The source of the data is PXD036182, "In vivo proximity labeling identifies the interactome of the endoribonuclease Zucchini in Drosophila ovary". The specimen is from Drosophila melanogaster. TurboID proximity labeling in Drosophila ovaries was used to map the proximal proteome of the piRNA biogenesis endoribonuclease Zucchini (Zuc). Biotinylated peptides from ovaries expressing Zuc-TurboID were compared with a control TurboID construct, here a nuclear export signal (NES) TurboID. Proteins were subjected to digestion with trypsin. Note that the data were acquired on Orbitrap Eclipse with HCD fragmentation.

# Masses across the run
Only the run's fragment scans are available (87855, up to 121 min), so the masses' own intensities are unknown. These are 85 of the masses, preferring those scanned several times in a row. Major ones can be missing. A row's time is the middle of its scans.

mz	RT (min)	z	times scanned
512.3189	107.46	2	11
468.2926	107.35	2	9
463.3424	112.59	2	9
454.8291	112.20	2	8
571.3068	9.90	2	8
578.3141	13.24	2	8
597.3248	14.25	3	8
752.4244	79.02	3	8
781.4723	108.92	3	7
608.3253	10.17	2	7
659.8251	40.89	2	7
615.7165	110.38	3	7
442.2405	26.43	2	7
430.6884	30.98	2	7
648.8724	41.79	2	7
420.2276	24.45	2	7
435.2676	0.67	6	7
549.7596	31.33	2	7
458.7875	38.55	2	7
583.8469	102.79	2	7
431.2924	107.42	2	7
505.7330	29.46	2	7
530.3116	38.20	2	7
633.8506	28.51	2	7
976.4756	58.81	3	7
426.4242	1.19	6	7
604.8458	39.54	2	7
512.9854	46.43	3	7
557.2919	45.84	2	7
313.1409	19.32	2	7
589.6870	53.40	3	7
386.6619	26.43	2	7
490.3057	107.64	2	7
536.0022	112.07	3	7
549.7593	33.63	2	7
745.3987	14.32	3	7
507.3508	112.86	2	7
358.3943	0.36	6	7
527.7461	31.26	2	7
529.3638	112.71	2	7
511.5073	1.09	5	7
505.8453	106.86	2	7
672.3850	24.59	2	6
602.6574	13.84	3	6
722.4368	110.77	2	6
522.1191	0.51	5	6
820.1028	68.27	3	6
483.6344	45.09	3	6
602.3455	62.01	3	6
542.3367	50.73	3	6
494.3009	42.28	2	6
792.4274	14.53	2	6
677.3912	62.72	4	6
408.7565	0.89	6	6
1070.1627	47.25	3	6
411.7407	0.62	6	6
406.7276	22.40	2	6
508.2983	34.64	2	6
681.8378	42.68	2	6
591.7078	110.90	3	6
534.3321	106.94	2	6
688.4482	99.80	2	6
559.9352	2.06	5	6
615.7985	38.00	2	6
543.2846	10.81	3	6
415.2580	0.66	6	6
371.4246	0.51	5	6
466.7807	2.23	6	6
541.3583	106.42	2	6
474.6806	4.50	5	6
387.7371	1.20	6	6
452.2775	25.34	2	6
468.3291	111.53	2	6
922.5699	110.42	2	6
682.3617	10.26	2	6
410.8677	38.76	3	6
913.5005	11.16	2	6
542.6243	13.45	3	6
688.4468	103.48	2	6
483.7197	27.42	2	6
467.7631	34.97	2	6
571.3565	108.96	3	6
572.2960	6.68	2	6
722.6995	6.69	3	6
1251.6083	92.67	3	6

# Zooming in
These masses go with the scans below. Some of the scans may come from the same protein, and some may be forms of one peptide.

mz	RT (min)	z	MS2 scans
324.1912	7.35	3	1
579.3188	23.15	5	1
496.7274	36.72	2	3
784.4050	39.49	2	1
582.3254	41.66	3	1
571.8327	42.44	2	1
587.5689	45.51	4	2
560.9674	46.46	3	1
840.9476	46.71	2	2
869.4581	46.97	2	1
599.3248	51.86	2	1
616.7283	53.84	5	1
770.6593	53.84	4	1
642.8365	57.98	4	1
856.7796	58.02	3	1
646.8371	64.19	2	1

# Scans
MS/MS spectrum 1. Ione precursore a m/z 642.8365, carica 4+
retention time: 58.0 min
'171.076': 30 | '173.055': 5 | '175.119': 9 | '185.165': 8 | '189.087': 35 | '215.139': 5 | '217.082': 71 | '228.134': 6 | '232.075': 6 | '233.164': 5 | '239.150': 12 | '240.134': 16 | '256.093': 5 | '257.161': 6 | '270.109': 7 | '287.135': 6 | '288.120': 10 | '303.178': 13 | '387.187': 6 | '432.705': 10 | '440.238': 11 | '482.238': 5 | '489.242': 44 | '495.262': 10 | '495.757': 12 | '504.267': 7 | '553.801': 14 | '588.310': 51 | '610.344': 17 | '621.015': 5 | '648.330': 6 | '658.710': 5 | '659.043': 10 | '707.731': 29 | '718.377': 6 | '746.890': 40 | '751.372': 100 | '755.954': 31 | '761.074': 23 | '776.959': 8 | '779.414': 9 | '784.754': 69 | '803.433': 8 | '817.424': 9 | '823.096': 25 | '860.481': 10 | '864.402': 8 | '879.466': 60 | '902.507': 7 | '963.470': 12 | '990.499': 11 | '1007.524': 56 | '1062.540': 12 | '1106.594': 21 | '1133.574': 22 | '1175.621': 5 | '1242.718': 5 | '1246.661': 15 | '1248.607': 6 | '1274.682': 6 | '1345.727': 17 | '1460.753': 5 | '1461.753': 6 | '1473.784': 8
Best match: TDAC[Carbamidomethyl]FIRVIGSELVQKYVGEGAR 0.99
What each peak is:
'171.076': 30 = ? | '173.055': 5 = ? | '175.119': 9 = y(1) | '185.165': 8 = ? | '189.087': 35 = a(2) | '215.139': 5 = ? | '217.082': 71 = b(2) | '228.134': 6 = internal VQ | '232.075': 6 = internal AC[Carbamidomethyl] | '233.164': 5 = ? | '239.150': 12 = ? | '240.134': 16 = ? | '256.093': 5 = ? | '257.161': 6 = internal QK | '270.109': 7 = b(3)-H2O | '287.135': 6 = ? | '288.120': 10 = b(3) | '303.178': 13 = y(3) | '387.187': 6 = internal IGSE | '432.705': 10 = b(7)++ | '440.238': 11 = y(8)++ | '482.238': 5 = b(8)++ | '489.242': 44 = y(5) | '495.262': 10 = y(9)-H2O++ | '495.757': 12 = y(9)-NH3++ | '504.267': 7 = y(9)++ | '553.801': 14 = y(10)++ | '588.310': 51 = y(6) | '610.344': 17 = y(11)++ | '621.015': 5 = y(17)+++ | '648.330': 6 = ? | '658.710': 5 = y(18)+++ | '659.043': 10 = y(18)+++ isotope | '707.731': 29 = y(19)+++ | '718.377': 6 = y(13)++ | '746.890': 40 = y(14)++ | '751.372': 100 = y(7) | '755.954': 31 = ? | '761.074': 23 = y(20)+++ | '776.959': 8 = ? | '779.414': 9 = ? | '784.754': 69 = y(21)+++ | '803.433': 8 = y(15)++ | '817.424': 9 = ? | '823.096': 25 = y(22)+++ | '860.481': 10 = ? | '864.402': 8 = b(7) | '879.466': 60 = y(8) | '902.507': 7 = ? | '963.470': 12 = b(8) | '990.499': 11 = y(9)-NH3 | '1007.524': 56 = y(9) | '1062.540': 12 = ? | '1106.594': 21 = y(10) | '1133.574': 22 = b(10) | '1175.621': 5 = ? | '1242.718': 5 = ? | '1246.661': 15 = ? | '1248.607': 6 = ? | '1274.682': 6 = ? | '1345.727': 17 = ? | '1460.753': 5 = ? | '1461.753': 6 = ? | '1473.784': 8 = ?

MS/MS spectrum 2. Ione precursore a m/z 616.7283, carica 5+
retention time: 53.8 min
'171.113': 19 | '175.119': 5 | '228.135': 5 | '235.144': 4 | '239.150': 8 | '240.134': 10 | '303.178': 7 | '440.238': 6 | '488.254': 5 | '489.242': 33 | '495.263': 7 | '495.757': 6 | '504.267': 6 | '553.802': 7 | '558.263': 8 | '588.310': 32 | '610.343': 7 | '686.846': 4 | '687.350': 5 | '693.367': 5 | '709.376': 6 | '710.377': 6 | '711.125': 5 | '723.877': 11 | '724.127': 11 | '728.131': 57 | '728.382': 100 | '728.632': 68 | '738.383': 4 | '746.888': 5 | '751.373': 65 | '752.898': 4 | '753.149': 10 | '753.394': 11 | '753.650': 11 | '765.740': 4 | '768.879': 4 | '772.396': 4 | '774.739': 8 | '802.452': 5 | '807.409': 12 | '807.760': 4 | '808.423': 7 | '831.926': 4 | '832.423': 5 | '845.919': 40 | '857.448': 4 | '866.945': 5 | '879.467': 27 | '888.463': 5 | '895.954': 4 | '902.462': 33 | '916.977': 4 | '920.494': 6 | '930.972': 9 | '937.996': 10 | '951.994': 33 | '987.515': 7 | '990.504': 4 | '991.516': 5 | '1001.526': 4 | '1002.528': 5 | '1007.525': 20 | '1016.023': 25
Relative to scan 1, the neutral mass is about 511.29 Da heavier. Shared peaks include scan 1's y(7), y(8), y(8)++, y(9), y(9)++, y(10)++, y(11)++ and y(14)++.
Best match: AVANRTDAC[Carbamidomethyl]FIRVIGSELVQKYVGEGAR 0.90
What each peak is:
'171.113': 19 = b(2) | '175.119': 5 = y(1) | '228.135': 5 = internal VQ | '235.144': 4 = ? | '239.150': 8 = ? | '240.134': 10 = ? | '303.178': 7 = y(3) | '440.238': 6 = y(8)++ | '488.254': 5 = ? | '489.242': 33 = y(5) | '495.263': 7 = b(5)-NH3 | '495.757': 6 = y(9)-NH3++ | '504.267': 6 = y(9)++ | '553.802': 7 = y(10)++ | '558.263': 8 = ? | '588.310': 32 = y(6) | '610.343': 7 = y(11)++ | '686.846': 4 = ? | '687.350': 5 = ? | '693.367': 5 = ? | '709.376': 6 = y(13)-H2O++ | '710.377': 6 = ? | '711.125': 5 = ? | '723.877': 11 = ? | '724.127': 11 = ? | '728.131': 57 = ? | '728.382': 100 = ? | '728.632': 68 = ? | '738.383': 4 = y(14)-NH3++ | '746.888': 5 = y(14)++ | '751.373': 65 = y(7) | '752.898': 4 = ? | '753.149': 10 = ? | '753.394': 11 = ? | '753.650': 11 = ? | '765.740': 4 = ? | '768.879': 4 = ? | '772.396': 4 = ? | '774.739': 8 = ? | '802.452': 5 = ? | '807.409': 12 = ? | '807.760': 4 = ? | '808.423': 7 = ? | '831.926': 4 = ? | '832.423': 5 = ? | '845.919': 40 = ? | '857.448': 4 = b(16)-H2O++ | '866.945': 5 = ? | '879.467': 27 = y(8) | '888.463': 5 = ? | '895.954': 4 = ? | '902.462': 33 = ? | '916.977': 4 = ? | '920.494': 6 = ? | '930.972': 9 = b(17)++ | '937.996': 10 = ? | '951.994': 33 = ? | '987.515': 7 = b(18)++ | '990.504': 4 = y(9)-NH3 | '991.516': 5 = y(9)-NH3 isotope | '1001.526': 4 = ? | '1002.528': 5 = ? | '1007.525': 20 = y(9) | '1016.023': 25 = ?

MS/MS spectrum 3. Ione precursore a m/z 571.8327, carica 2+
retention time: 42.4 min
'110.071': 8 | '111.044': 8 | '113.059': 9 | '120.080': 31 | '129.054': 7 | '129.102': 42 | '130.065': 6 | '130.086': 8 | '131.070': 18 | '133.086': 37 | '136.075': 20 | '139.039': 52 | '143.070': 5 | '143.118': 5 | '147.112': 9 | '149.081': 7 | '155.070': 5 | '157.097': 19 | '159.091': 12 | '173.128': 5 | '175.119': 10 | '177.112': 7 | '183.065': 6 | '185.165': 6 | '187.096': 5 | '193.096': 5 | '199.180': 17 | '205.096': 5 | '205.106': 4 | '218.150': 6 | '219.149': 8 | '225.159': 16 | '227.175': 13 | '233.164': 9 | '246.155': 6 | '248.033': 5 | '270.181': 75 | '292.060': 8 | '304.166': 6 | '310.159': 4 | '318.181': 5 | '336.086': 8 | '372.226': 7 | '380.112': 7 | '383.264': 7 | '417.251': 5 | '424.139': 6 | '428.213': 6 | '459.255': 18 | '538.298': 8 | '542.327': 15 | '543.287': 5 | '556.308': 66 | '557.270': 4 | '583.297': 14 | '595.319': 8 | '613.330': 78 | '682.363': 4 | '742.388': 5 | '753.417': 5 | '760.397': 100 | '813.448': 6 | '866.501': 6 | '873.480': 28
Best match: GVLLFGPPGTGK 0.99
What each peak is:
'110.071': 8 = ? | '111.044': 8 = ? | '113.059': 9 = ? | '120.080': 31 = Imm-F | '129.054': 7 = ? | '129.102': 42 = a(2) | '130.065': 6 = ? | '130.086': 8 = y(1)-NH3 | '131.070': 18 = ? | '133.086': 37 = ? | '136.075': 20 = ? | '139.039': 52 = ? | '143.070': 5 = ? | '143.118': 5 = ? | '147.112': 9 = y(1) | '149.081': 7 = ? | '155.070': 5 = ? | '157.097': 19 = b(2) | '159.091': 12 = ? | '173.128': 5 = ? | '175.119': 10 = ? | '177.112': 7 = ? | '183.065': 6 = ? | '185.165': 6 = ? | '187.096': 5 = ? | '193.096': 5 = ? | '199.180': 17 = internal LL-CO | '205.096': 5 = internal FG | '205.106': 4 = ? | '218.150': 6 = ? | '219.149': 8 = ? | '225.159': 16 = ? | '227.175': 13 = internal LL | '233.164': 9 = ? | '246.155': 6 = ? | '248.033': 5 = ? | '270.181': 75 = b(3) | '292.060': 8 = ? | '304.166': 6 = ? | '310.159': 4 = ? | '318.181': 5 = internal LFG | '336.086': 8 = ? | '372.226': 7 = ? | '380.112': 7 = ? | '383.264': 7 = b(4) | '417.251': 5 = ? | '424.139': 6 = ? | '428.213': 6 = ? | '459.255': 18 = y(5) | '538.298': 8 = y(6)-H2O | '542.327': 15 = ? | '543.287': 5 = ? | '556.308': 66 = y(6) | '557.270': 4 = ? | '583.297': 14 = ? | '595.319': 8 = y(7)-H2O | '613.330': 78 = y(7) | '682.363': 4 = ? | '742.388': 5 = y(8)-H2O | '753.417': 5 = ? | '760.397': 100 = y(8) | '813.448': 6 = ? | '866.501': 6 = ? | '873.480': 28 = y(9)

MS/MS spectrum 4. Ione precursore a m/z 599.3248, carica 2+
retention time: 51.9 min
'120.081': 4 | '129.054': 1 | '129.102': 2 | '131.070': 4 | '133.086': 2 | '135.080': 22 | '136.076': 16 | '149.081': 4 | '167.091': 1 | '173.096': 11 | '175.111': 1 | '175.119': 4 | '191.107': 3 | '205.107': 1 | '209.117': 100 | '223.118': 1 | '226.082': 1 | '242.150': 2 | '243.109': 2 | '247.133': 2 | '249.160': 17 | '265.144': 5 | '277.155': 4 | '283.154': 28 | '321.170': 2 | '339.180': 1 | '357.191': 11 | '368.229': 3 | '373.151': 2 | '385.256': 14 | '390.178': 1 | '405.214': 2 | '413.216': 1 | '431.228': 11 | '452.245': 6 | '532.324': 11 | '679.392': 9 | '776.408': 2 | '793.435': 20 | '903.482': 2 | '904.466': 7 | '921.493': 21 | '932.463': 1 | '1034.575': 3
Best match: YLQNFFPLR 0.99
What each peak is:
'120.081': 4 = Imm-F | '129.054': 1 = ? | '129.102': 2 = ? | '131.070': 4 = ? | '133.086': 2 = ? | '135.080': 22 = ? | '136.076': 16 = Imm-Y | '149.081': 4 = ? | '167.091': 1 = ? | '173.096': 11 = ? | '175.111': 1 = ? | '175.119': 4 = y(1) | '191.107': 3 = ? | '205.107': 1 = ? | '209.117': 100 = ? | '223.118': 1 = ? | '226.082': 1 = ? | '242.150': 2 = ? | '243.109': 2 = ? | '247.133': 2 = ? | '249.160': 17 = a(2) | '265.144': 5 = ? | '277.155': 4 = b(2) | '283.154': 28 = ? | '321.170': 2 = ? | '339.180': 1 = ? | '357.191': 11 = ? | '368.229': 3 = y(3)-NH3 | '373.151': 2 = ? | '385.256': 14 = y(3) | '390.178': 1 = internal QNF | '405.214': 2 = b(3) | '413.216': 1 = ? | '431.228': 11 = ? | '452.245': 6 = ? | '532.324': 11 = y(4) | '679.392': 9 = y(5) | '776.408': 2 = y(6)-NH3 | '793.435': 20 = y(6) | '903.482': 2 = ? | '904.466': 7 = y(7)-NH3 | '921.493': 21 = y(7) | '932.463': 1 = ? | '1034.575': 3 = y(8)

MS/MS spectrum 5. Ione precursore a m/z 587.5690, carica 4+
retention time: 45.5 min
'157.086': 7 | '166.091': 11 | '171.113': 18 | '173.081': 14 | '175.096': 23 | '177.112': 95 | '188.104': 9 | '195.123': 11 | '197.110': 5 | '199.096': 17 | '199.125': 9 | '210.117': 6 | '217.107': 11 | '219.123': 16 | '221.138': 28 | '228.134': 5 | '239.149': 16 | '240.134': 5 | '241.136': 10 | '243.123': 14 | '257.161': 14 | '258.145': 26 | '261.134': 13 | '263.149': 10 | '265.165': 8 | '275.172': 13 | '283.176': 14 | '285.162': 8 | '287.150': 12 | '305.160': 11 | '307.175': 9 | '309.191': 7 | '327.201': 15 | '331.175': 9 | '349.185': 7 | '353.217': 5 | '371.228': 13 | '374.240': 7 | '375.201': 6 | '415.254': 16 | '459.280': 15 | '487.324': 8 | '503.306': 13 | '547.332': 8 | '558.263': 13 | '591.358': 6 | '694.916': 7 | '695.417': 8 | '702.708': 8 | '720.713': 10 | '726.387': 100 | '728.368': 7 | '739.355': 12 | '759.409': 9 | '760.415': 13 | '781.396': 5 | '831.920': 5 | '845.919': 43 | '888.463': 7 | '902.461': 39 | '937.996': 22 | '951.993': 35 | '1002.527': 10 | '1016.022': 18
Best match: AVANRTDAC[Carbamidomethyl]FIRVIGSELVQK 0.99
What each peak is:
'157.086': 7 = ? | '166.091': 11 = ? | '171.113': 18 = b(2) | '173.081': 14 = ? | '175.096': 23 = ? | '177.112': 95 = ? | '188.104': 9 = ? | '195.123': 11 = ? | '197.110': 5 = ? | '199.096': 17 = ? | '199.125': 9 = ? | '210.117': 6 = ? | '217.107': 11 = ? | '219.123': 16 = ? | '221.138': 28 = ? | '228.134': 5 = ? | '239.149': 16 = ? | '240.134': 5 = ? | '241.136': 10 = ? | '243.123': 14 = ? | '257.161': 14 = y(2)-H2O | '258.145': 26 = y(2)-NH3 | '261.134': 13 = ? | '263.149': 10 = ? | '265.165': 8 = ? | '275.172': 13 = y(2) | '283.176': 14 = ? | '285.162': 8 = ? | '287.150': 12 = ? | '305.160': 11 = ? | '307.175': 9 = b(6)++ | '309.191': 7 = ? | '327.201': 15 = ? | '331.175': 9 = ? | '349.185': 7 = ? | '353.217': 5 = ? | '371.228': 13 = ? | '374.240': 7 = y(3) | '375.201': 6 = ? | '415.254': 16 = ? | '459.280': 15 = ? | '487.324': 8 = y(4) | '503.306': 13 = ? | '547.332': 8 = ? | '558.263': 13 = ? | '591.358': 6 = ? | '694.916': 7 = y(12)++ | '695.417': 8 = y(12)++ isotope | '702.708': 8 = y(18)+++ | '720.713': 10 = ? | '726.387': 100 = y(19)+++ | '728.368': 7 = b(7) | '739.355': 12 = ? | '759.409': 9 = y(20)+++ | '760.415': 13 = y(7) | '781.396': 5 = b(8)-H2O | '831.920': 5 = ? | '845.919': 43 = ? | '888.463': 7 = ? | '902.461': 39 = ? | '937.996': 22 = ? | '951.993': 35 = ? | '1002.527': 10 = ? | '1016.022': 18 = ?

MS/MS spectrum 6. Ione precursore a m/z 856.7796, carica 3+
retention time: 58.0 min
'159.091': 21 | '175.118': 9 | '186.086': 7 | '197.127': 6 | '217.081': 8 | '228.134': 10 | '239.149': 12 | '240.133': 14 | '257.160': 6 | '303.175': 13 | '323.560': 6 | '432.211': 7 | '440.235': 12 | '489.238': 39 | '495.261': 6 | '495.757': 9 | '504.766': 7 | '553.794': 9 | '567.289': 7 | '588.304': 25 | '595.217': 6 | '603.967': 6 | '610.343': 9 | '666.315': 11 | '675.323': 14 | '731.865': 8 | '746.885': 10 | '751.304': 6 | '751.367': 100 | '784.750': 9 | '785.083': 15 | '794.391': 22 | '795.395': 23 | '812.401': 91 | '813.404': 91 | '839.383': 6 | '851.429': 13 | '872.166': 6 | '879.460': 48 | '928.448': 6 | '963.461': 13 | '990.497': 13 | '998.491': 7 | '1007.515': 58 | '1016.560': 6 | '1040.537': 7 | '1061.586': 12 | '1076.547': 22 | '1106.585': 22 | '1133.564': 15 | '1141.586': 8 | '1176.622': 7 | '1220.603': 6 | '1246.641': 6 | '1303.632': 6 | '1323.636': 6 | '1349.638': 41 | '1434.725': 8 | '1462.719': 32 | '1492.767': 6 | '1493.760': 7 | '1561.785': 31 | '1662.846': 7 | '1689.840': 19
The same neutral mass as scan 1, in a different charge state and at about the same time. Shared peaks include scan 1's y(8), y(8)++, y(9), y(10), y(10)++, y(11)++, y(14)++ and y(21)+++.
Best match: TDAC[Carbamidomethyl]FIRVIGSELVQKYVGEGAR 0.99
What each peak is:
'159.091': 21 = ? | '175.118': 9 = y(1) | '186.086': 7 = ? | '197.127': 6 = ? | '217.081': 8 = b(2) | '228.134': 10 = internal VQ | '239.149': 12 = ? | '240.133': 14 = ? | '257.160': 6 = internal QK | '303.175': 13 = y(3) | '323.560': 6 = ? | '432.211': 7 = y(4) | '440.235': 12 = y(8)++ | '489.238': 39 = y(5) | '495.261': 6 = y(9)-H2O++ | '495.757': 9 = y(9)-NH3++ | '504.766': 7 = ? | '553.794': 9 = y(10)++ | '567.289': 7 = b(10)++ | '588.304': 25 = y(6) | '595.217': 6 = b(5) | '603.967': 6 = ? | '610.343': 9 = y(11)++ | '666.315': 11 = b(12)-H2O++ | '675.323': 14 = b(12)++ | '731.865': 8 = b(13)++ | '746.885': 10 = y(14)++ | '751.304': 6 = ? | '751.367': 100 = y(7) | '784.750': 9 = y(21)+++ | '785.083': 15 = y(21)+++ isotope | '794.391': 22 = ? | '795.395': 23 = ? | '812.401': 91 = ? | '813.404': 91 = ? | '839.383': 6 = ? | '851.429': 13 = ? | '872.166': 6 = ? | '879.460': 48 = y(8) | '928.448': 6 = ? | '963.461': 13 = b(8) | '990.497': 13 = y(9)-NH3 | '998.491': 7 = ? | '1007.515': 58 = y(9) | '1016.560': 6 = ? | '1040.537': 7 = b(18)++ | '1061.586': 12 = ? | '1076.547': 22 = b(9) | '1106.585': 22 = y(10) | '1133.564': 15 = b(10) | '1141.586': 8 = ? | '1176.622': 7 = y(21)++ | '1220.603': 6 = b(11) | '1246.641': 6 = ? | '1303.632': 6 = ? | '1323.636': 6 = ? | '1349.638': 41 = b(12) | '1434.725': 8 = a(13) | '1462.719': 32 = b(13) | '1492.767': 6 = y(14) | '1493.760': 7 = y(14) isotope | '1561.785': 31 = b(14) | '1662.846': 7 = ? | '1689.840': 19 = b(15)

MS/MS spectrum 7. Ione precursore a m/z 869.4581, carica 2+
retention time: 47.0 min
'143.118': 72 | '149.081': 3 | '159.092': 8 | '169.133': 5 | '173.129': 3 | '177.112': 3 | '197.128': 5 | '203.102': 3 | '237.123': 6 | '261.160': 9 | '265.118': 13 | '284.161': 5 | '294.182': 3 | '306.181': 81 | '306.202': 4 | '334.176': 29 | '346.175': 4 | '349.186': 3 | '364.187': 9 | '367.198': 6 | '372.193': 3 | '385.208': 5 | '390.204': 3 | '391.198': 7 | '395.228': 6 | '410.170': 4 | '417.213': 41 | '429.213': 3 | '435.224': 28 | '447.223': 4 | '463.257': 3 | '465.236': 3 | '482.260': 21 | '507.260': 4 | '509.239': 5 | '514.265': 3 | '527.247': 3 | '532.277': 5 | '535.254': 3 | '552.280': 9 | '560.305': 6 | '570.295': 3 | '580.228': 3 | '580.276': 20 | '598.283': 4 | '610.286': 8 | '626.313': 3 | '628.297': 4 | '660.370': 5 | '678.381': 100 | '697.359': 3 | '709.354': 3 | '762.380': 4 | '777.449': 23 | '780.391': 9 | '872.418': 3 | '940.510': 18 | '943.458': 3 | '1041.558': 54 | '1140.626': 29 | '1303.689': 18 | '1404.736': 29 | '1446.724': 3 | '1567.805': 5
Best match: [Carbamidomethyl]-LYTYVTYVPVSTFK 0.85
What each peak is:
'143.118': 72 = a(1) | '149.081': 3 = ? | '159.092': 8 = ? | '169.133': 5 = internal VP-CO | '173.129': 3 = ? | '177.112': 3 = ? | '197.128': 5 = internal VP | '203.102': 3 = ? | '237.123': 6 = internal YT-CO | '261.160': 9 = ? | '265.118': 13 = internal YT | '284.161': 5 = internal PVS | '294.182': 3 = y(2) | '306.181': 81 = a(2) | '306.202': 4 = ? | '334.176': 29 = b(2) | '346.175': 4 = internal TYV-H2O | '349.186': 3 = ? | '364.187': 9 = internal TYV | '367.198': 6 = ? | '372.193': 3 = ? | '385.208': 5 = internal PVST | '390.204': 3 = ? | '391.198': 7 = ? | '395.228': 6 = y(3) | '410.170': 4 = ? | '417.213': 41 = b(3)-H2O | '429.213': 3 = ? | '435.224': 28 = b(3) | '447.223': 4 = ? | '463.257': 3 = internal VTYV | '465.236': 3 = y(4)-NH3 | '482.260': 21 = y(4) | '507.260': 4 = ? | '509.239': 5 = ? | '514.265': 3 = ? | '527.247': 3 = internal YTYV | '532.277': 5 = internal PVSTF | '535.254': 3 = ? | '552.280': 9 = ? | '560.305': 6 = ? | '570.295': 3 = a(4) | '580.228': 3 = ? | '580.276': 20 = b(4)-H2O | '598.283': 4 = b(4) | '610.286': 8 = ? | '626.313': 3 = ? | '628.297': 4 = ? | '660.370': 5 = y(6)-H2O | '678.381': 100 = y(6) | '697.359': 3 = b(5) | '709.354': 3 = ? | '762.380': 4 = ? | '777.449': 23 = y(7) | '780.391': 9 = b(6)-H2O | '872.418': 3 = ? | '940.510': 18 = y(8) | '943.458': 3 = b(7)-H2O | '1041.558': 54 = y(9) | '1140.626': 29 = y(10) | '1303.689': 18 = y(11) | '1404.736': 29 = y(12) | '1446.724': 3 = ? | '1567.805': 5 = y(13)

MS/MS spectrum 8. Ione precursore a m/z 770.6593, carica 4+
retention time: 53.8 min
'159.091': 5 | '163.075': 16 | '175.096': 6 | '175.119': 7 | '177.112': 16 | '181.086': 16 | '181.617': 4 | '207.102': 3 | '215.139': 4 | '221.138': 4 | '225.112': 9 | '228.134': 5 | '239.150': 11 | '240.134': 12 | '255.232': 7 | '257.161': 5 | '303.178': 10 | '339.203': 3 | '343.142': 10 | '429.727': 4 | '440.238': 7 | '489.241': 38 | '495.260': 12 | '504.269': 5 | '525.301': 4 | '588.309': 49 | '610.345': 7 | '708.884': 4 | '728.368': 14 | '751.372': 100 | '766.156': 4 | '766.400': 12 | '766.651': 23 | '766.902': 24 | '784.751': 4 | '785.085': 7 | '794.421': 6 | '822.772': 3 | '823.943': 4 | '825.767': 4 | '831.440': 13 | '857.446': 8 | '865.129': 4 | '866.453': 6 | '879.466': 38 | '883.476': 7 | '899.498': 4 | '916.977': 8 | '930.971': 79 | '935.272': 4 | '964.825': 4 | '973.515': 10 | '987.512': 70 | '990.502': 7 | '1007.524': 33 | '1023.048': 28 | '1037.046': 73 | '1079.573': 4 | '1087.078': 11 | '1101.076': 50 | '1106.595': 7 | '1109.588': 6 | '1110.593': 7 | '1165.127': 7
Same neutral mass as scan 2, at another charge and at about the same time. Recurring here: scan 2's y(5), y(6), y(7), y(8), y(8)++, y(9), y(9)++ and y(11)++.
Best match: AVANRTDAC[Carbamidomethyl]FIRVIGSELVQKYVGEGAR 0.90
What each peak is:
'159.091': 5 = ? | '163.075': 16 = ? | '175.096': 6 = ? | '175.119': 7 = y(1) | '177.112': 16 = ? | '181.086': 16 = ? | '181.617': 4 = ? | '207.102': 3 = ? | '215.139': 4 = ? | '221.138': 4 = ? | '225.112': 9 = ? | '228.134': 5 = internal VQ | '239.150': 11 = ? | '240.134': 12 = ? | '255.232': 7 = ? | '257.161': 5 = internal QK | '303.178': 10 = y(3) | '339.203': 3 = ? | '343.142': 10 = ? | '429.727': 4 = ? | '440.238': 7 = y(8)++ | '489.241': 38 = y(5) | '495.260': 12 = ? | '504.269': 5 = y(9)++ | '525.301': 4 = ? | '588.309': 49 = y(6) | '610.345': 7 = y(11)++ | '708.884': 4 = ? | '728.368': 14 = b(7) | '751.372': 100 = y(7) | '766.156': 4 = p-H2O++++ | '766.400': 12 = p-NH3++++ | '766.651': 23 = p-NH3++++ isotope | '766.902': 24 = p-NH3++++ 2nd isotope | '784.751': 4 = y(21)+++ | '785.085': 7 = y(21)+++ isotope | '794.421': 6 = b(14)++ | '822.772': 3 = ? | '823.943': 4 = ? | '825.767': 4 = ? | '831.440': 13 = b(22)+++ | '857.446': 8 = b(16)-H2O++ | '865.129': 4 = ? | '866.453': 6 = b(16)++ | '879.466': 38 = y(8) | '883.476': 7 = b(24)+++ | '899.498': 4 = ? | '916.977': 8 = ? | '930.971': 79 = b(17)++ | '935.272': 4 = ? | '964.825': 4 = ? | '973.515': 10 = ? | '987.512': 70 = b(18)++ | '990.502': 7 = y(9)-NH3 | '1007.524': 33 = y(9) | '1023.048': 28 = ? | '1037.046': 73 = b(19)++ | '1079.573': 4 = ? | '1087.078': 11 = ? | '1101.076': 50 = b(20)++ | '1106.595': 7 = y(10) | '1109.588': 6 = ? | '1110.593': 7 = ? | '1165.127': 7 = b(21)++

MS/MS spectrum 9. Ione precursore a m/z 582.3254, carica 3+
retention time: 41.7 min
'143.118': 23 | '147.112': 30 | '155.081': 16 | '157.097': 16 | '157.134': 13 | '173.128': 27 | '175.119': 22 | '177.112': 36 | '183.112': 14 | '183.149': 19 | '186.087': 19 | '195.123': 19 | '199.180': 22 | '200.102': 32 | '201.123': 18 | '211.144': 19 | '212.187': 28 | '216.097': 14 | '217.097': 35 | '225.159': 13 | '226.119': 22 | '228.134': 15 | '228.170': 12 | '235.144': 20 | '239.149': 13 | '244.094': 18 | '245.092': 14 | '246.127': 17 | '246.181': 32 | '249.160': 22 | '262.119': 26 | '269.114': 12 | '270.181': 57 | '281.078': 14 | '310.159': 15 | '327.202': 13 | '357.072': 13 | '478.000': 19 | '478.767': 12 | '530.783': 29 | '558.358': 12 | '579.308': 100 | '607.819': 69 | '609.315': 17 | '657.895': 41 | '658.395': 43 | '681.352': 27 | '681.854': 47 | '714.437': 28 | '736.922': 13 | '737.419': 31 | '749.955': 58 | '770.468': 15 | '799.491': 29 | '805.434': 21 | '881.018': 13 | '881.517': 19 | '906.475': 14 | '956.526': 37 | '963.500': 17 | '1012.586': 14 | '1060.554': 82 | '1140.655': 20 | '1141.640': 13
Best match: GVLLFGPPGTGKTLC[Carbamidomethyl]AR picked at isotope +1 0.99
What each peak is:
'143.118': 23 = ? | '147.112': 30 = ? | '155.081': 16 = ? | '157.097': 16 = b(2) | '157.134': 13 = ? | '173.128': 27 = ? | '175.119': 22 = y(1) | '177.112': 36 = ? | '183.112': 14 = ? | '183.149': 19 = ? | '186.087': 19 = ? | '195.123': 19 = ? | '199.180': 22 = ? | '200.102': 32 = ? | '201.123': 18 = ? | '211.144': 19 = ? | '212.187': 28 = ? | '216.097': 14 = internal GTG | '217.097': 35 = ? | '225.159': 13 = ? | '226.119': 22 = ? | '228.134': 15 = ? | '228.170': 12 = ? | '235.144': 20 = ? | '239.149': 13 = ? | '244.094': 18 = ? | '245.092': 14 = ? | '246.127': 17 = ? | '246.181': 32 = ? | '249.160': 22 = ? | '262.119': 26 = ? | '269.114': 12 = ? | '270.181': 57 = b(3) | '281.078': 14 = ? | '310.159': 15 = ? | '327.202': 13 = ? | '357.072': 13 = ? | '478.000': 19 = ? | '478.767': 12 = ? | '530.783': 29 = y(10)++ | '558.358': 12 = ? | '579.308': 100 = y(11)++ | '607.819': 69 = y(12)++ | '609.315': 17 = ? | '657.895': 41 = ? | '658.395': 43 = ? | '681.352': 27 = y(13)++ | '681.854': 47 = y(13)++ isotope | '714.437': 28 = ? | '736.922': 13 = ? | '737.419': 31 = ? | '749.955': 58 = ? | '770.468': 15 = ? | '799.491': 29 = ? | '805.434': 21 = y(7) | '881.018': 13 = ? | '881.517': 19 = ? | '906.475': 14 = y(8) | '956.526': 37 = ? | '963.500': 17 = y(9) | '1012.586': 14 = ? | '1060.554': 82 = y(10) | '1140.655': 20 = ? | '1141.640': 13 = ?

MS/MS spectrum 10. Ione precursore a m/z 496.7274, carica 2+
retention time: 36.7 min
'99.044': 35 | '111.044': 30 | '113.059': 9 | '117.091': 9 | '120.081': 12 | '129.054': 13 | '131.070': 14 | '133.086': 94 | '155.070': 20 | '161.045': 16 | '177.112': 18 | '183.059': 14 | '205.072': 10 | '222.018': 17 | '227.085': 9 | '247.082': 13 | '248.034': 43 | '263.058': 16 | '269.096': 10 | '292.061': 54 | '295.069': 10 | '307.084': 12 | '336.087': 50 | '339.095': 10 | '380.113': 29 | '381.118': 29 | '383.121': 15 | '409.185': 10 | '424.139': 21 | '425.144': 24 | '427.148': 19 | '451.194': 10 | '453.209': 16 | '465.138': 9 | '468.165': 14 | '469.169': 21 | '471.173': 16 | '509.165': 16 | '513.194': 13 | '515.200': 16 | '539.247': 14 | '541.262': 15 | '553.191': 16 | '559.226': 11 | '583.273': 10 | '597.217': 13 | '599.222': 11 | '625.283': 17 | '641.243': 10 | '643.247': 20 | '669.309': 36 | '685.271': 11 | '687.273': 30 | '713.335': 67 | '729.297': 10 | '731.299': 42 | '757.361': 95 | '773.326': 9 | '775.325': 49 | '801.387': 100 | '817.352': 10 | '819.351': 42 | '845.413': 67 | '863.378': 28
Best match: no confident match

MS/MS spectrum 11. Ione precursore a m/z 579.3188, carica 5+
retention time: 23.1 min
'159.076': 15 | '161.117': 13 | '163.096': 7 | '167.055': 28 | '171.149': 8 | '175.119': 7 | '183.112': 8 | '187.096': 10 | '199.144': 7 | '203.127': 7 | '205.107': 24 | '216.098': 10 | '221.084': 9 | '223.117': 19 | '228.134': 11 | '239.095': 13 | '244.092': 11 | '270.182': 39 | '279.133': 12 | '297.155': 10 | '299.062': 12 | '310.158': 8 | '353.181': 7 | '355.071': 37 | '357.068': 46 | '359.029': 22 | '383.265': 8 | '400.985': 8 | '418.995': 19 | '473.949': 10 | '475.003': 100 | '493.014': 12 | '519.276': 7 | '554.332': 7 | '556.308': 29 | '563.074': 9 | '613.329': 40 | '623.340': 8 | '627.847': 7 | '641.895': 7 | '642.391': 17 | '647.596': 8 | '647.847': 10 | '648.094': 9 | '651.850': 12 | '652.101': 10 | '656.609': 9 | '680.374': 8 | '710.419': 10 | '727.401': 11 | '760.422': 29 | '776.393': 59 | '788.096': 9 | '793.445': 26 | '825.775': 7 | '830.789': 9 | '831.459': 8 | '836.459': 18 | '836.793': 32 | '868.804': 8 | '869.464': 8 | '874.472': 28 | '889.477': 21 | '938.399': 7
Best match: SAINEVVTREC[Carbamidomethyl]TIHLAKRVHNIGFK 0.90
What each peak is:
'159.076': 15 = b(2) | '161.117': 13 = ? | '163.096': 7 = ? | '167.055': 28 = ? | '171.149': 8 = ? | '175.119': 7 = ? | '183.112': 8 = ? | '187.096': 10 = ? | '199.144': 7 = ? | '203.127': 7 = ? | '205.107': 24 = ? | '216.098': 10 = ? | '221.084': 9 = ? | '223.117': 19 = ? | '228.134': 11 = ? | '239.095': 13 = ? | '244.092': 11 = ? | '270.182': 39 = ? | '279.133': 12 = ? | '297.155': 10 = ? | '299.062': 12 = ? | '310.158': 8 = ? | '353.181': 7 = ? | '355.071': 37 = ? | '357.068': 46 = ? | '359.029': 22 = ? | '383.265': 8 = ? | '400.985': 8 = ? | '418.995': 19 = ? | '473.949': 10 = y(12)+++ | '475.003': 100 = ? | '493.014': 12 = ? | '519.276': 7 = ? | '554.332': 7 = ? | '556.308': 29 = ? | '563.074': 9 = ? | '613.329': 40 = ? | '623.340': 8 = ? | '627.847': 7 = ? | '641.895': 7 = y(11)++ | '642.391': 17 = ? | '647.596': 8 = ? | '647.847': 10 = ? | '648.094': 9 = ? | '651.850': 12 = ? | '652.101': 10 = ? | '656.609': 9 = ? | '680.374': 8 = ? | '710.419': 10 = y(12)++ | '727.401': 11 = y(18)+++ | '760.422': 29 = y(19)+++ | '776.393': 59 = ? | '788.096': 9 = ? | '793.445': 26 = y(20)+++ | '825.775': 7 = ? | '830.789': 9 = ? | '831.459': 8 = ? | '836.459': 18 = y(21)+++ | '836.793': 32 = y(21)+++ isotope | '868.804': 8 = ? | '869.464': 8 = ? | '874.472': 28 = y(22)+++ | '889.477': 21 = ? | '938.399': 7 = ?

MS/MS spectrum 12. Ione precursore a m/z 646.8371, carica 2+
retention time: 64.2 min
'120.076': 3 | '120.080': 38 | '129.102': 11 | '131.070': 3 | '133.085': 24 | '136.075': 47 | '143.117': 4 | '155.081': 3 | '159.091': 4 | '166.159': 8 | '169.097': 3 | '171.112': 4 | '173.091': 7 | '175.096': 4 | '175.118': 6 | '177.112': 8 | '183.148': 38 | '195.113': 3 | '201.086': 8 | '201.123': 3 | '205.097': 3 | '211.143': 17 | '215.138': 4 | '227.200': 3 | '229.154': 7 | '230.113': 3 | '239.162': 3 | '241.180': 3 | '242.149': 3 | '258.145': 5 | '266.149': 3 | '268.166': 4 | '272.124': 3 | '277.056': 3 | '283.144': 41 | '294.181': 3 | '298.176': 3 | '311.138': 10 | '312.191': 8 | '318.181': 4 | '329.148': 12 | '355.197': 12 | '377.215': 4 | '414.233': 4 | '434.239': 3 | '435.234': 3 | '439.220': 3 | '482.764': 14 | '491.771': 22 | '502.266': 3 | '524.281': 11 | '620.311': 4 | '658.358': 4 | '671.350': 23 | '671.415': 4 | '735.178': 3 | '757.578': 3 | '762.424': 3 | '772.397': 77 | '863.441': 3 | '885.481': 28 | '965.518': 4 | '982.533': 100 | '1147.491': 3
Best match: FYPLTFFTTR 0.99
What each peak is:
'120.076': 3 = ? | '120.080': 38 = Imm-F | '129.102': 11 = ? | '131.070': 3 = ? | '133.085': 24 = ? | '136.075': 47 = Imm-Y | '143.117': 4 = ? | '155.081': 3 = ? | '159.091': 4 = ? | '166.159': 8 = ? | '169.097': 3 = ? | '171.112': 4 = ? | '173.091': 7 = ? | '175.096': 4 = ? | '175.118': 6 = y(1) | '177.112': 8 = ? | '183.148': 38 = internal PL-CO | '195.113': 3 = ? | '201.086': 8 = ? | '201.123': 3 = ? | '205.097': 3 = ? | '211.143': 17 = internal PL | '215.138': 4 = internal LT | '227.200': 3 = ? | '229.154': 7 = ? | '230.113': 3 = ? | '239.162': 3 = ? | '241.180': 3 = ? | '242.149': 3 = ? | '258.145': 5 = ? | '266.149': 3 = ? | '268.166': 4 = ? | '272.124': 3 = ? | '277.056': 3 = ? | '283.144': 41 = a(2) | '294.181': 3 = internal PLT-H2O | '298.176': 3 = ? | '311.138': 10 = b(2) | '312.191': 8 = internal PLT | '318.181': 4 = ? | '329.148': 12 = ? | '355.197': 12 = ? | '377.215': 4 = y(3) | '414.233': 4 = ? | '434.239': 3 = y(7)-H2O++ | '435.234': 3 = ? | '439.220': 3 = ? | '482.764': 14 = y(8)-H2O++ | '491.771': 22 = y(8)++ | '502.266': 3 = ? | '524.281': 11 = y(4) | '620.311': 4 = ? | '658.358': 4 = ? | '671.350': 23 = y(5) | '671.415': 4 = ? | '735.178': 3 = ? | '757.578': 3 = ? | '762.424': 3 = ? | '772.397': 77 = y(6) | '863.441': 3 = ? | '885.481': 28 = y(7) | '965.518': 4 = ? | '982.533': 100 = y(8) | '1147.491': 3 = ?

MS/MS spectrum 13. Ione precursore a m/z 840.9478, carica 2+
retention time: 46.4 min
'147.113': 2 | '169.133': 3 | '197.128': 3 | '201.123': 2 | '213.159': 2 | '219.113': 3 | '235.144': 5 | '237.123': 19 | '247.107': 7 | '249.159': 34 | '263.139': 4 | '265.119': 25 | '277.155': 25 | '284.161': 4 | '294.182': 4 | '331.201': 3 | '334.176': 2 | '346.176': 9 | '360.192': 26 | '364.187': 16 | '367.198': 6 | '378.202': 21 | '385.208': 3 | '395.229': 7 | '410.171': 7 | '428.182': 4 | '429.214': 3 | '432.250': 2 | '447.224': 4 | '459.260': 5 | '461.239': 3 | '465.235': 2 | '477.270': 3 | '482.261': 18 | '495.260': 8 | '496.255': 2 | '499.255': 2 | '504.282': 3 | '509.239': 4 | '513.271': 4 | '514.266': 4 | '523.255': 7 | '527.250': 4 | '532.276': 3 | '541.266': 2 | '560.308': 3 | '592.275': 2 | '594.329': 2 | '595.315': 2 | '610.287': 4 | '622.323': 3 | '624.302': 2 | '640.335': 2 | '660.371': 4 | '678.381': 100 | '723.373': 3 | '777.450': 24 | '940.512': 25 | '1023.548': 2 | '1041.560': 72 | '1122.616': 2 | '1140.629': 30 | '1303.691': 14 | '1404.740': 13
Relative to scan 7, the neutral mass is about 57.02 Da lighter. Recurring here: scan 7's y(4), y(6), y(7), y(8), y(9), y(10), y(11) and y(12). Moved by the same mass: that scan's b(2) to 277.155, b(3) to 378.202, b(4) to 541.266, b(5) to 640.335.
Best match: LYTYVTYVPVSTFK 0.99
What each peak is:
'147.113': 2 = y(1) | '169.133': 3 = internal VP-CO | '197.128': 3 = internal VP | '201.123': 2 = internal VT | '213.159': 2 = ? | '219.113': 3 = ? | '235.144': 5 = internal YV-CO | '237.123': 19 = internal YT-CO | '247.107': 7 = internal YT-H2O | '249.159': 34 = a(2) | '263.139': 4 = internal YV | '265.119': 25 = internal YT | '277.155': 25 = b(2) | '284.161': 4 = internal PVS | '294.182': 4 = y(2) | '331.201': 3 = ? | '334.176': 2 = ? | '346.176': 9 = internal TYV-H2O | '360.192': 26 = b(3)-H2O | '364.187': 16 = internal TYV | '367.198': 6 = ? | '378.202': 21 = b(3) | '385.208': 3 = internal PVST | '395.229': 7 = y(3) | '410.171': 7 = internal YTY-H2O | '428.182': 4 = internal YTY | '429.214': 3 = ? | '432.250': 2 = ? | '447.224': 4 = ? | '459.260': 5 = internal YVPV | '461.239': 3 = internal TYVP | '465.235': 2 = y(4)-NH3 | '477.270': 3 = ? | '482.261': 18 = y(4) | '495.260': 8 = ? | '496.255': 2 = ? | '499.255': 2 = ? | '504.282': 3 = ? | '509.239': 4 = ? | '513.271': 4 = a(4) | '514.266': 4 = ? | '523.255': 7 = b(4)-H2O | '527.250': 4 = internal YTYV | '532.276': 3 = internal PVSTF | '541.266': 2 = b(4) | '560.308': 3 = ? | '592.275': 2 = ? | '594.329': 2 = ? | '595.315': 2 = ? | '610.287': 4 = ? | '622.323': 3 = b(5)-H2O | '624.302': 2 = ? | '640.335': 2 = b(5) | '660.371': 4 = y(6)-H2O | '678.381': 100 = y(6) | '723.373': 3 = b(6)-H2O | '777.450': 24 = y(7) | '940.512': 25 = y(8) | '1023.548': 2 = y(9)-H2O | '1041.560': 72 = y(9) | '1122.616': 2 = y(10)-H2O | '1140.629': 30 = y(10) | '1303.691': 14 = y(11) | '1404.740': 13 = y(12)

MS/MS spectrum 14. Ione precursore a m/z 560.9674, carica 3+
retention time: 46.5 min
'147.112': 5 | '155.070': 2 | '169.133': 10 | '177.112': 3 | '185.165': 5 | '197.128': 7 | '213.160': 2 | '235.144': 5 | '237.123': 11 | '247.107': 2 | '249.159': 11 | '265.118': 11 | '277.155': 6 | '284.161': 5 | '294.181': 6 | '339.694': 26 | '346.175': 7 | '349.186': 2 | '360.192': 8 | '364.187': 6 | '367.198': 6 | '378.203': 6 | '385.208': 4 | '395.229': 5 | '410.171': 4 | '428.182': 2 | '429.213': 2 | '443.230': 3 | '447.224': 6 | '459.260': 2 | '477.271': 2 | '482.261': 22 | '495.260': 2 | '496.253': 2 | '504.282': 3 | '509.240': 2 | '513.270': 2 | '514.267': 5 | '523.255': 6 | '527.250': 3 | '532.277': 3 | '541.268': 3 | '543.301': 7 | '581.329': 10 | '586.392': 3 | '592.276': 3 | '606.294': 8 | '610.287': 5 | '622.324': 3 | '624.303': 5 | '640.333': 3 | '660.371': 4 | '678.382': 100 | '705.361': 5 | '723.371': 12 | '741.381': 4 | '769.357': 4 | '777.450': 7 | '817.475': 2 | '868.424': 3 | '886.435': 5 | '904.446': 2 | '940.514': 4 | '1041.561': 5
Same neutral mass as scan 13, in a different charge state and at about the same time. Recurring here: scan 13's y(1), y(2), y(3), y(4), y(6), y(7), y(8) and y(9).
Best match: LYTYVTYVPVSTFK 0.99
What each peak is:
'147.112': 5 = y(1) | '155.070': 2 = ? | '169.133': 10 = internal VP-CO | '177.112': 3 = ? | '185.165': 5 = ? | '197.128': 7 = internal VP | '213.160': 2 = ? | '235.144': 5 = ? | '237.123': 11 = internal YT-CO | '247.107': 2 = internal YT-H2O | '249.159': 11 = a(2) | '265.118': 11 = internal YT | '277.155': 6 = b(2) | '284.161': 5 = internal PVS | '294.181': 6 = y(2) | '339.694': 26 = y(6)++ | '346.175': 7 = internal TYV-H2O | '349.186': 2 = ? | '360.192': 8 = b(3)-H2O | '364.187': 6 = internal TYV | '367.198': 6 = ? | '378.203': 6 = b(3) | '385.208': 4 = internal PVST | '395.229': 5 = y(3) | '410.171': 4 = internal YTY-H2O | '428.182': 2 = internal YTY | '429.213': 2 = ? | '443.230': 3 = ? | '447.224': 6 = ? | '459.260': 2 = internal YVPV | '477.271': 2 = ? | '482.261': 22 = y(4) | '495.260': 2 = ? | '496.253': 2 = ? | '504.282': 3 = ? | '509.240': 2 = ? | '513.270': 2 = a(4) | '514.267': 5 = ? | '523.255': 6 = b(4)-H2O | '527.250': 3 = internal YTYV | '532.277': 3 = internal PVSTF | '541.268': 3 = b(4) | '543.301': 7 = ? | '581.329': 10 = y(5) | '586.392': 3 = ? | '592.276': 3 = ? | '606.294': 8 = ? | '610.287': 5 = ? | '622.324': 3 = b(5)-H2O | '624.303': 5 = ? | '640.333': 3 = b(5) | '660.371': 4 = y(6)-H2O | '678.382': 100 = y(6) | '705.361': 5 = ? | '723.371': 12 = b(6)-H2O | '741.381': 4 = b(6) | '769.357': 4 = ? | '777.450': 7 = y(7) | '817.475': 2 = ? | '868.424': 3 = ? | '886.435': 5 = b(7)-H2O | '904.446': 2 = b(7) | '940.514': 4 = y(8) | '1041.561': 5 = y(9)

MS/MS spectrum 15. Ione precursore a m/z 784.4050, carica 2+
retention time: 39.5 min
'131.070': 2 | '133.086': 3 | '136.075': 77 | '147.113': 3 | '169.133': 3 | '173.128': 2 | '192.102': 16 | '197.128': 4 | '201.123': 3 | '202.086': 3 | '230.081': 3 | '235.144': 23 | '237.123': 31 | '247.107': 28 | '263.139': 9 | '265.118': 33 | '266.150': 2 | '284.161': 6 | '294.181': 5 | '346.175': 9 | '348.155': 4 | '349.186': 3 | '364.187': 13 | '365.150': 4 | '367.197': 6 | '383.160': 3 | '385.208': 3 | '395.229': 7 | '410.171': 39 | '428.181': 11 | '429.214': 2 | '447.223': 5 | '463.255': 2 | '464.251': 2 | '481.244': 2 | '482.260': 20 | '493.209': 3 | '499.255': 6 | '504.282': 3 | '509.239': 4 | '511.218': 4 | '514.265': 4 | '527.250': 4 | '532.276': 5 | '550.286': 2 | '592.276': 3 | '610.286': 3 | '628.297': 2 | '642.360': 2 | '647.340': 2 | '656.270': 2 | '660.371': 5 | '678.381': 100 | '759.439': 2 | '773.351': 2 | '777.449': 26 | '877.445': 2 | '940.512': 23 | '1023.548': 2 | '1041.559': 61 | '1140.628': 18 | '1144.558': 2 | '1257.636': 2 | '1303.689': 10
Compared with scan 14, the neutral mass is about 113.08 Da lighter. The peaks in common include that scan's y(1), y(2), y(3), y(4), y(6), y(7), y(8) and y(9). Moved by the same mass: that scan's b(3) to 265.118 (b(2) here), b(4) to 428.181 (b(3) here), b(5) to 527.250 (b(4) here), b(6) to 628.297 (b(5) here).
Best match: YTYVTYVPVSTFK 0.99
What each peak is:
'131.070': 2 = ? | '133.086': 3 = ? | '136.075': 77 = Imm-Y | '147.113': 3 = y(1) | '169.133': 3 = internal VP-CO | '173.128': 2 = internal VT-CO | '192.102': 16 = ? | '197.128': 4 = internal VP | '201.123': 3 = internal VT | '202.086': 3 = ? | '230.081': 3 = ? | '235.144': 23 = internal YV-CO | '237.123': 31 = a(2) | '247.107': 28 = b(2)-H2O | '263.139': 9 = internal YV | '265.118': 33 = b(2) | '266.150': 2 = internal PVS-H2O | '284.161': 6 = internal PVS | '294.181': 5 = y(2) | '346.175': 9 = internal TYV-H2O | '348.155': 4 = ? | '349.186': 3 = ? | '364.187': 13 = internal TYV | '365.150': 4 = ? | '367.197': 6 = ? | '383.160': 3 = ? | '385.208': 3 = internal PVST | '395.229': 7 = y(3) | '410.171': 39 = b(3)-H2O | '428.181': 11 = b(3) | '429.214': 2 = ? | '447.223': 5 = ? | '463.255': 2 = internal VTYV | '464.251': 2 = y(4)-H2O | '481.244': 2 = ? | '482.260': 20 = y(4) | '493.209': 3 = ? | '499.255': 6 = a(4) | '504.282': 3 = ? | '509.239': 4 = b(4)-H2O | '511.218': 4 = ? | '514.265': 4 = ? | '527.250': 4 = b(4) | '532.276': 5 = internal PVSTF | '550.286': 2 = ? | '592.276': 3 = ? | '610.286': 3 = b(5)-H2O | '628.297': 2 = b(5) | '642.360': 2 = ? | '647.340': 2 = ? | '656.270': 2 = ? | '660.371': 5 = y(6)-H2O | '678.381': 100 = y(6) | '759.439': 2 = y(7)-H2O | '773.351': 2 = b(6)-H2O | '777.449': 26 = y(7) | '877.445': 2 = ? | '940.512': 23 = y(8) | '1023.548': 2 = y(9)-H2O | '1041.559': 61 = y(9) | '1140.628': 18 = y(10) | '1144.558': 2 = ? | '1257.636': 2 = ? | '1303.689': 10 = y(11)

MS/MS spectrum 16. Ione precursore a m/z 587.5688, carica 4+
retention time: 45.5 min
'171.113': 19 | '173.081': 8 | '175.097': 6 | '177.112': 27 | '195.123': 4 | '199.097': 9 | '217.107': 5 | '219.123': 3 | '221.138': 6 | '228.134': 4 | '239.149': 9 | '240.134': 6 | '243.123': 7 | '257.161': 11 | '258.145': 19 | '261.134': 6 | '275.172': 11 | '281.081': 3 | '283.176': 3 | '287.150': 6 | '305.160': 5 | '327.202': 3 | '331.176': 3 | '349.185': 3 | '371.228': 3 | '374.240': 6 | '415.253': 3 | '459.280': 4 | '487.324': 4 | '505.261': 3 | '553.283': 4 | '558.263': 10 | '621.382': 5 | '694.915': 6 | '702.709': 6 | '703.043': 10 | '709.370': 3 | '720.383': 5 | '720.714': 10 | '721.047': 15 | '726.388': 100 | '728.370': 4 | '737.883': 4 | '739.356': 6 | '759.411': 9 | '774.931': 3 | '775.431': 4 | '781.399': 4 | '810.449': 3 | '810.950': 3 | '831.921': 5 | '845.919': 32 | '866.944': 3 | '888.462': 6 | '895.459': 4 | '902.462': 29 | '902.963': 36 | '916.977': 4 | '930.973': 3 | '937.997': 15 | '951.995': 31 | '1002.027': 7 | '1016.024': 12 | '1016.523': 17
The same precursor as scan 5 and at about the same time. Shared peaks include scan 5's b(7), y(2), y(3), y(4), y(12)++, y(18)+++, y(19)+++ and y(20)+++.
Best match: AVANRTDAC[Carbamidomethyl]FIRVIGSELVQK 0.99
What each peak is:
'171.113': 19 = b(2) | '173.081': 8 = ? | '175.097': 6 = ? | '177.112': 27 = ? | '195.123': 4 = ? | '199.097': 9 = ? | '217.107': 5 = ? | '219.123': 3 = ? | '221.138': 6 = ? | '228.134': 4 = ? | '239.149': 9 = ? | '240.134': 6 = ? | '243.123': 7 = ? | '257.161': 11 = y(2)-H2O | '258.145': 19 = y(2)-NH3 | '261.134': 6 = ? | '275.172': 11 = y(2) | '281.081': 3 = ? | '283.176': 3 = ? | '287.150': 6 = ? | '305.160': 5 = ? | '327.202': 3 = ? | '331.176': 3 = ? | '349.185': 3 = ? | '371.228': 3 = ? | '374.240': 6 = y(3) | '415.253': 3 = ? | '459.280': 4 = ? | '487.324': 4 = y(4) | '505.261': 3 = ? | '553.283': 4 = ? | '558.263': 10 = ? | '621.382': 5 = y(11)++ | '694.915': 6 = y(12)++ | '702.709': 6 = y(18)+++ | '703.043': 10 = y(18)+++ isotope | '709.370': 3 = ? | '720.383': 5 = ? | '720.714': 10 = ? | '721.047': 15 = ? | '726.388': 100 = y(19)+++ | '728.370': 4 = b(7) | '737.883': 4 = b(13)++ | '739.356': 6 = ? | '759.411': 9 = y(20)+++ | '774.931': 3 = y(13)++ | '775.431': 4 = y(13)++ isotope | '781.399': 4 = b(8)-H2O | '810.449': 3 = y(14)++ | '810.950': 3 = y(14)++ isotope | '831.921': 5 = ? | '845.919': 32 = ? | '866.944': 3 = ? | '888.462': 6 = ? | '895.459': 4 = ? | '902.462': 29 = ? | '902.963': 36 = ? | '916.977': 4 = ? | '930.973': 3 = b(17)++ | '937.997': 15 = ? | '951.995': 31 = ? | '1002.027': 7 = ? | '1016.024': 12 = ? | '1016.523': 17 = ?

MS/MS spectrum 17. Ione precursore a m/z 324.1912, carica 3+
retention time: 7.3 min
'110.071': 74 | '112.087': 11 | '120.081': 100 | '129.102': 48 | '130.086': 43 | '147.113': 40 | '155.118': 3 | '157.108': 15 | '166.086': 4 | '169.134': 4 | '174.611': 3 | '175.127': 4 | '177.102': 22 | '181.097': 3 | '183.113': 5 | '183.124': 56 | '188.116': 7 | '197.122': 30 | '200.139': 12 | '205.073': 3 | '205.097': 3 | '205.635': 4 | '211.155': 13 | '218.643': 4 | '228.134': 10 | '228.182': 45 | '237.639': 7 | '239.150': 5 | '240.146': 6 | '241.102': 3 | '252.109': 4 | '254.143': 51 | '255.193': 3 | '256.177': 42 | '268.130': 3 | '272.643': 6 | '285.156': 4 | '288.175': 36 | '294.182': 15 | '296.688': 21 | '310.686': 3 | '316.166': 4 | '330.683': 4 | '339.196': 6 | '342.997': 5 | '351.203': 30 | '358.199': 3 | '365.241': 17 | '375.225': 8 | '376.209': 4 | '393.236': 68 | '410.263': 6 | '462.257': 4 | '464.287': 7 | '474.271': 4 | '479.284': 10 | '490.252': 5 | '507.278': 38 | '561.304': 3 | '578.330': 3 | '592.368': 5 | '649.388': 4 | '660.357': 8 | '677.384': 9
Best match: RVHNIGFK 0.99
What each peak is:
'110.071': 74 = Imm-H | '112.087': 11 = Imm-R-NH3 | '120.081': 100 = b(2)-NH3++ | '129.102': 48 = y(1)-H2O | '130.086': 43 = y(1)-NH3 | '147.113': 40 = y(1) | '155.118': 3 = ? | '157.108': 15 = ? | '166.086': 4 = ? | '169.134': 4 = ? | '174.611': 3 = ? | '175.127': 4 = ? | '177.102': 22 = internal GF-CO | '181.097': 3 = ? | '183.113': 5 = ? | '183.124': 56 = ? | '188.116': 7 = b(3)-H2O++ | '197.122': 30 = b(3)++ | '200.139': 12 = internal NI-CO | '205.073': 3 = ? | '205.097': 3 = internal GF | '205.635': 4 = ? | '211.155': 13 = ? | '218.643': 4 = ? | '228.134': 10 = internal NI | '228.182': 45 = a(2) | '237.639': 7 = ? | '239.150': 5 = b(2)-NH3 | '240.146': 6 = ? | '241.102': 3 = ? | '252.109': 4 = internal HN | '254.143': 51 = b(4)++ | '255.193': 3 = ? | '256.177': 42 = b(2) | '268.130': 3 = ? | '272.643': 6 = ? | '285.156': 4 = internal NIG | '288.175': 36 = ? | '294.182': 15 = y(2) | '296.688': 21 = ? | '310.686': 3 = b(5)++ | '316.166': 4 = ? | '330.683': 4 = b(6)-NH3++ | '339.196': 6 = b(6)++ | '342.997': 5 = ? | '351.203': 30 = y(3) | '358.199': 3 = y(6)++ | '365.241': 17 = a(3) | '375.225': 8 = b(3)-H2O | '376.209': 4 = b(3)-NH3 | '393.236': 68 = b(3) | '410.263': 6 = ? | '462.257': 4 = ? | '464.287': 7 = y(4) | '474.271': 4 = ? | '479.284': 10 = a(4) | '490.252': 5 = b(4)-NH3 | '507.278': 38 = b(4) | '561.304': 3 = y(5)-NH3 | '578.330': 3 = y(5) | '592.368': 5 = ? | '649.388': 4 = a(6) | '660.357': 8 = b(6)-NH3 | '677.384': 9 = b(6)

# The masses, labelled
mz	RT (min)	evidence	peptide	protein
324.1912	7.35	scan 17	RVHNIGFK	RpL31
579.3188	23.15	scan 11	SAINEVVTREC[Carbamidomethyl]TIHLAKRVHNIGFK	RpL31
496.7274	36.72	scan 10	not assigned	-
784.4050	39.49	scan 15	YTYVTYVPVSTFK	RpL31
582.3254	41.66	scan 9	GVLLFGPPGTGKTLC[Carbamidomethyl]AR picked at isotope +1	Rpt1
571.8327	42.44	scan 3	GVLLFGPPGTGK	Rpt1
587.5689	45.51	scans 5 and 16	AVANRTDAC[Carbamidomethyl]FIRVIGSELVQK	Rpt1
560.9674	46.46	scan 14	LYTYVTYVPVSTFK	RpL31
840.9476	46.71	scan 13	LYTYVTYVPVSTFK	RpL31
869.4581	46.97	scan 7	[Carbamidomethyl]-LYTYVTYVPVSTFK	RpL31
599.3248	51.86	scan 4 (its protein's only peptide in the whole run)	YLQNFFPLR	bero (rests on one peptide)
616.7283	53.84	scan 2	AVANRTDAC[Carbamidomethyl]FIRVIGSELVQKYVGEGAR	Rpt1
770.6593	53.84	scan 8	AVANRTDAC[Carbamidomethyl]FIRVIGSELVQKYVGEGAR	Rpt1
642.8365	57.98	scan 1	TDAC[Carbamidomethyl]FIRVIGSELVQKYVGEGAR	Rpt1
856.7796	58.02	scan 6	TDAC[Carbamidomethyl]FIRVIGSELVQKYVGEGAR	Rpt1
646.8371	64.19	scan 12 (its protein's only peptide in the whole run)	FYPLTFFTTR	Helz (rests on one peptide)

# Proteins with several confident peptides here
- Scans 1, 2, 3, 5, 6, 8, 9 and 16: 5 peptides of 26S proteasome regulatory subunit 7 (Rpt1, Q7KMQ0). These scans cover residues 211-255 of its 433 residues.
- Scans 7, 11, 13, 14, 15 and 17: 4 peptides of Large ribosomal subunit protein eL31 (RpL31, Q9V597). These scans cover residues 12-36 and 99-112 of its 124 residues.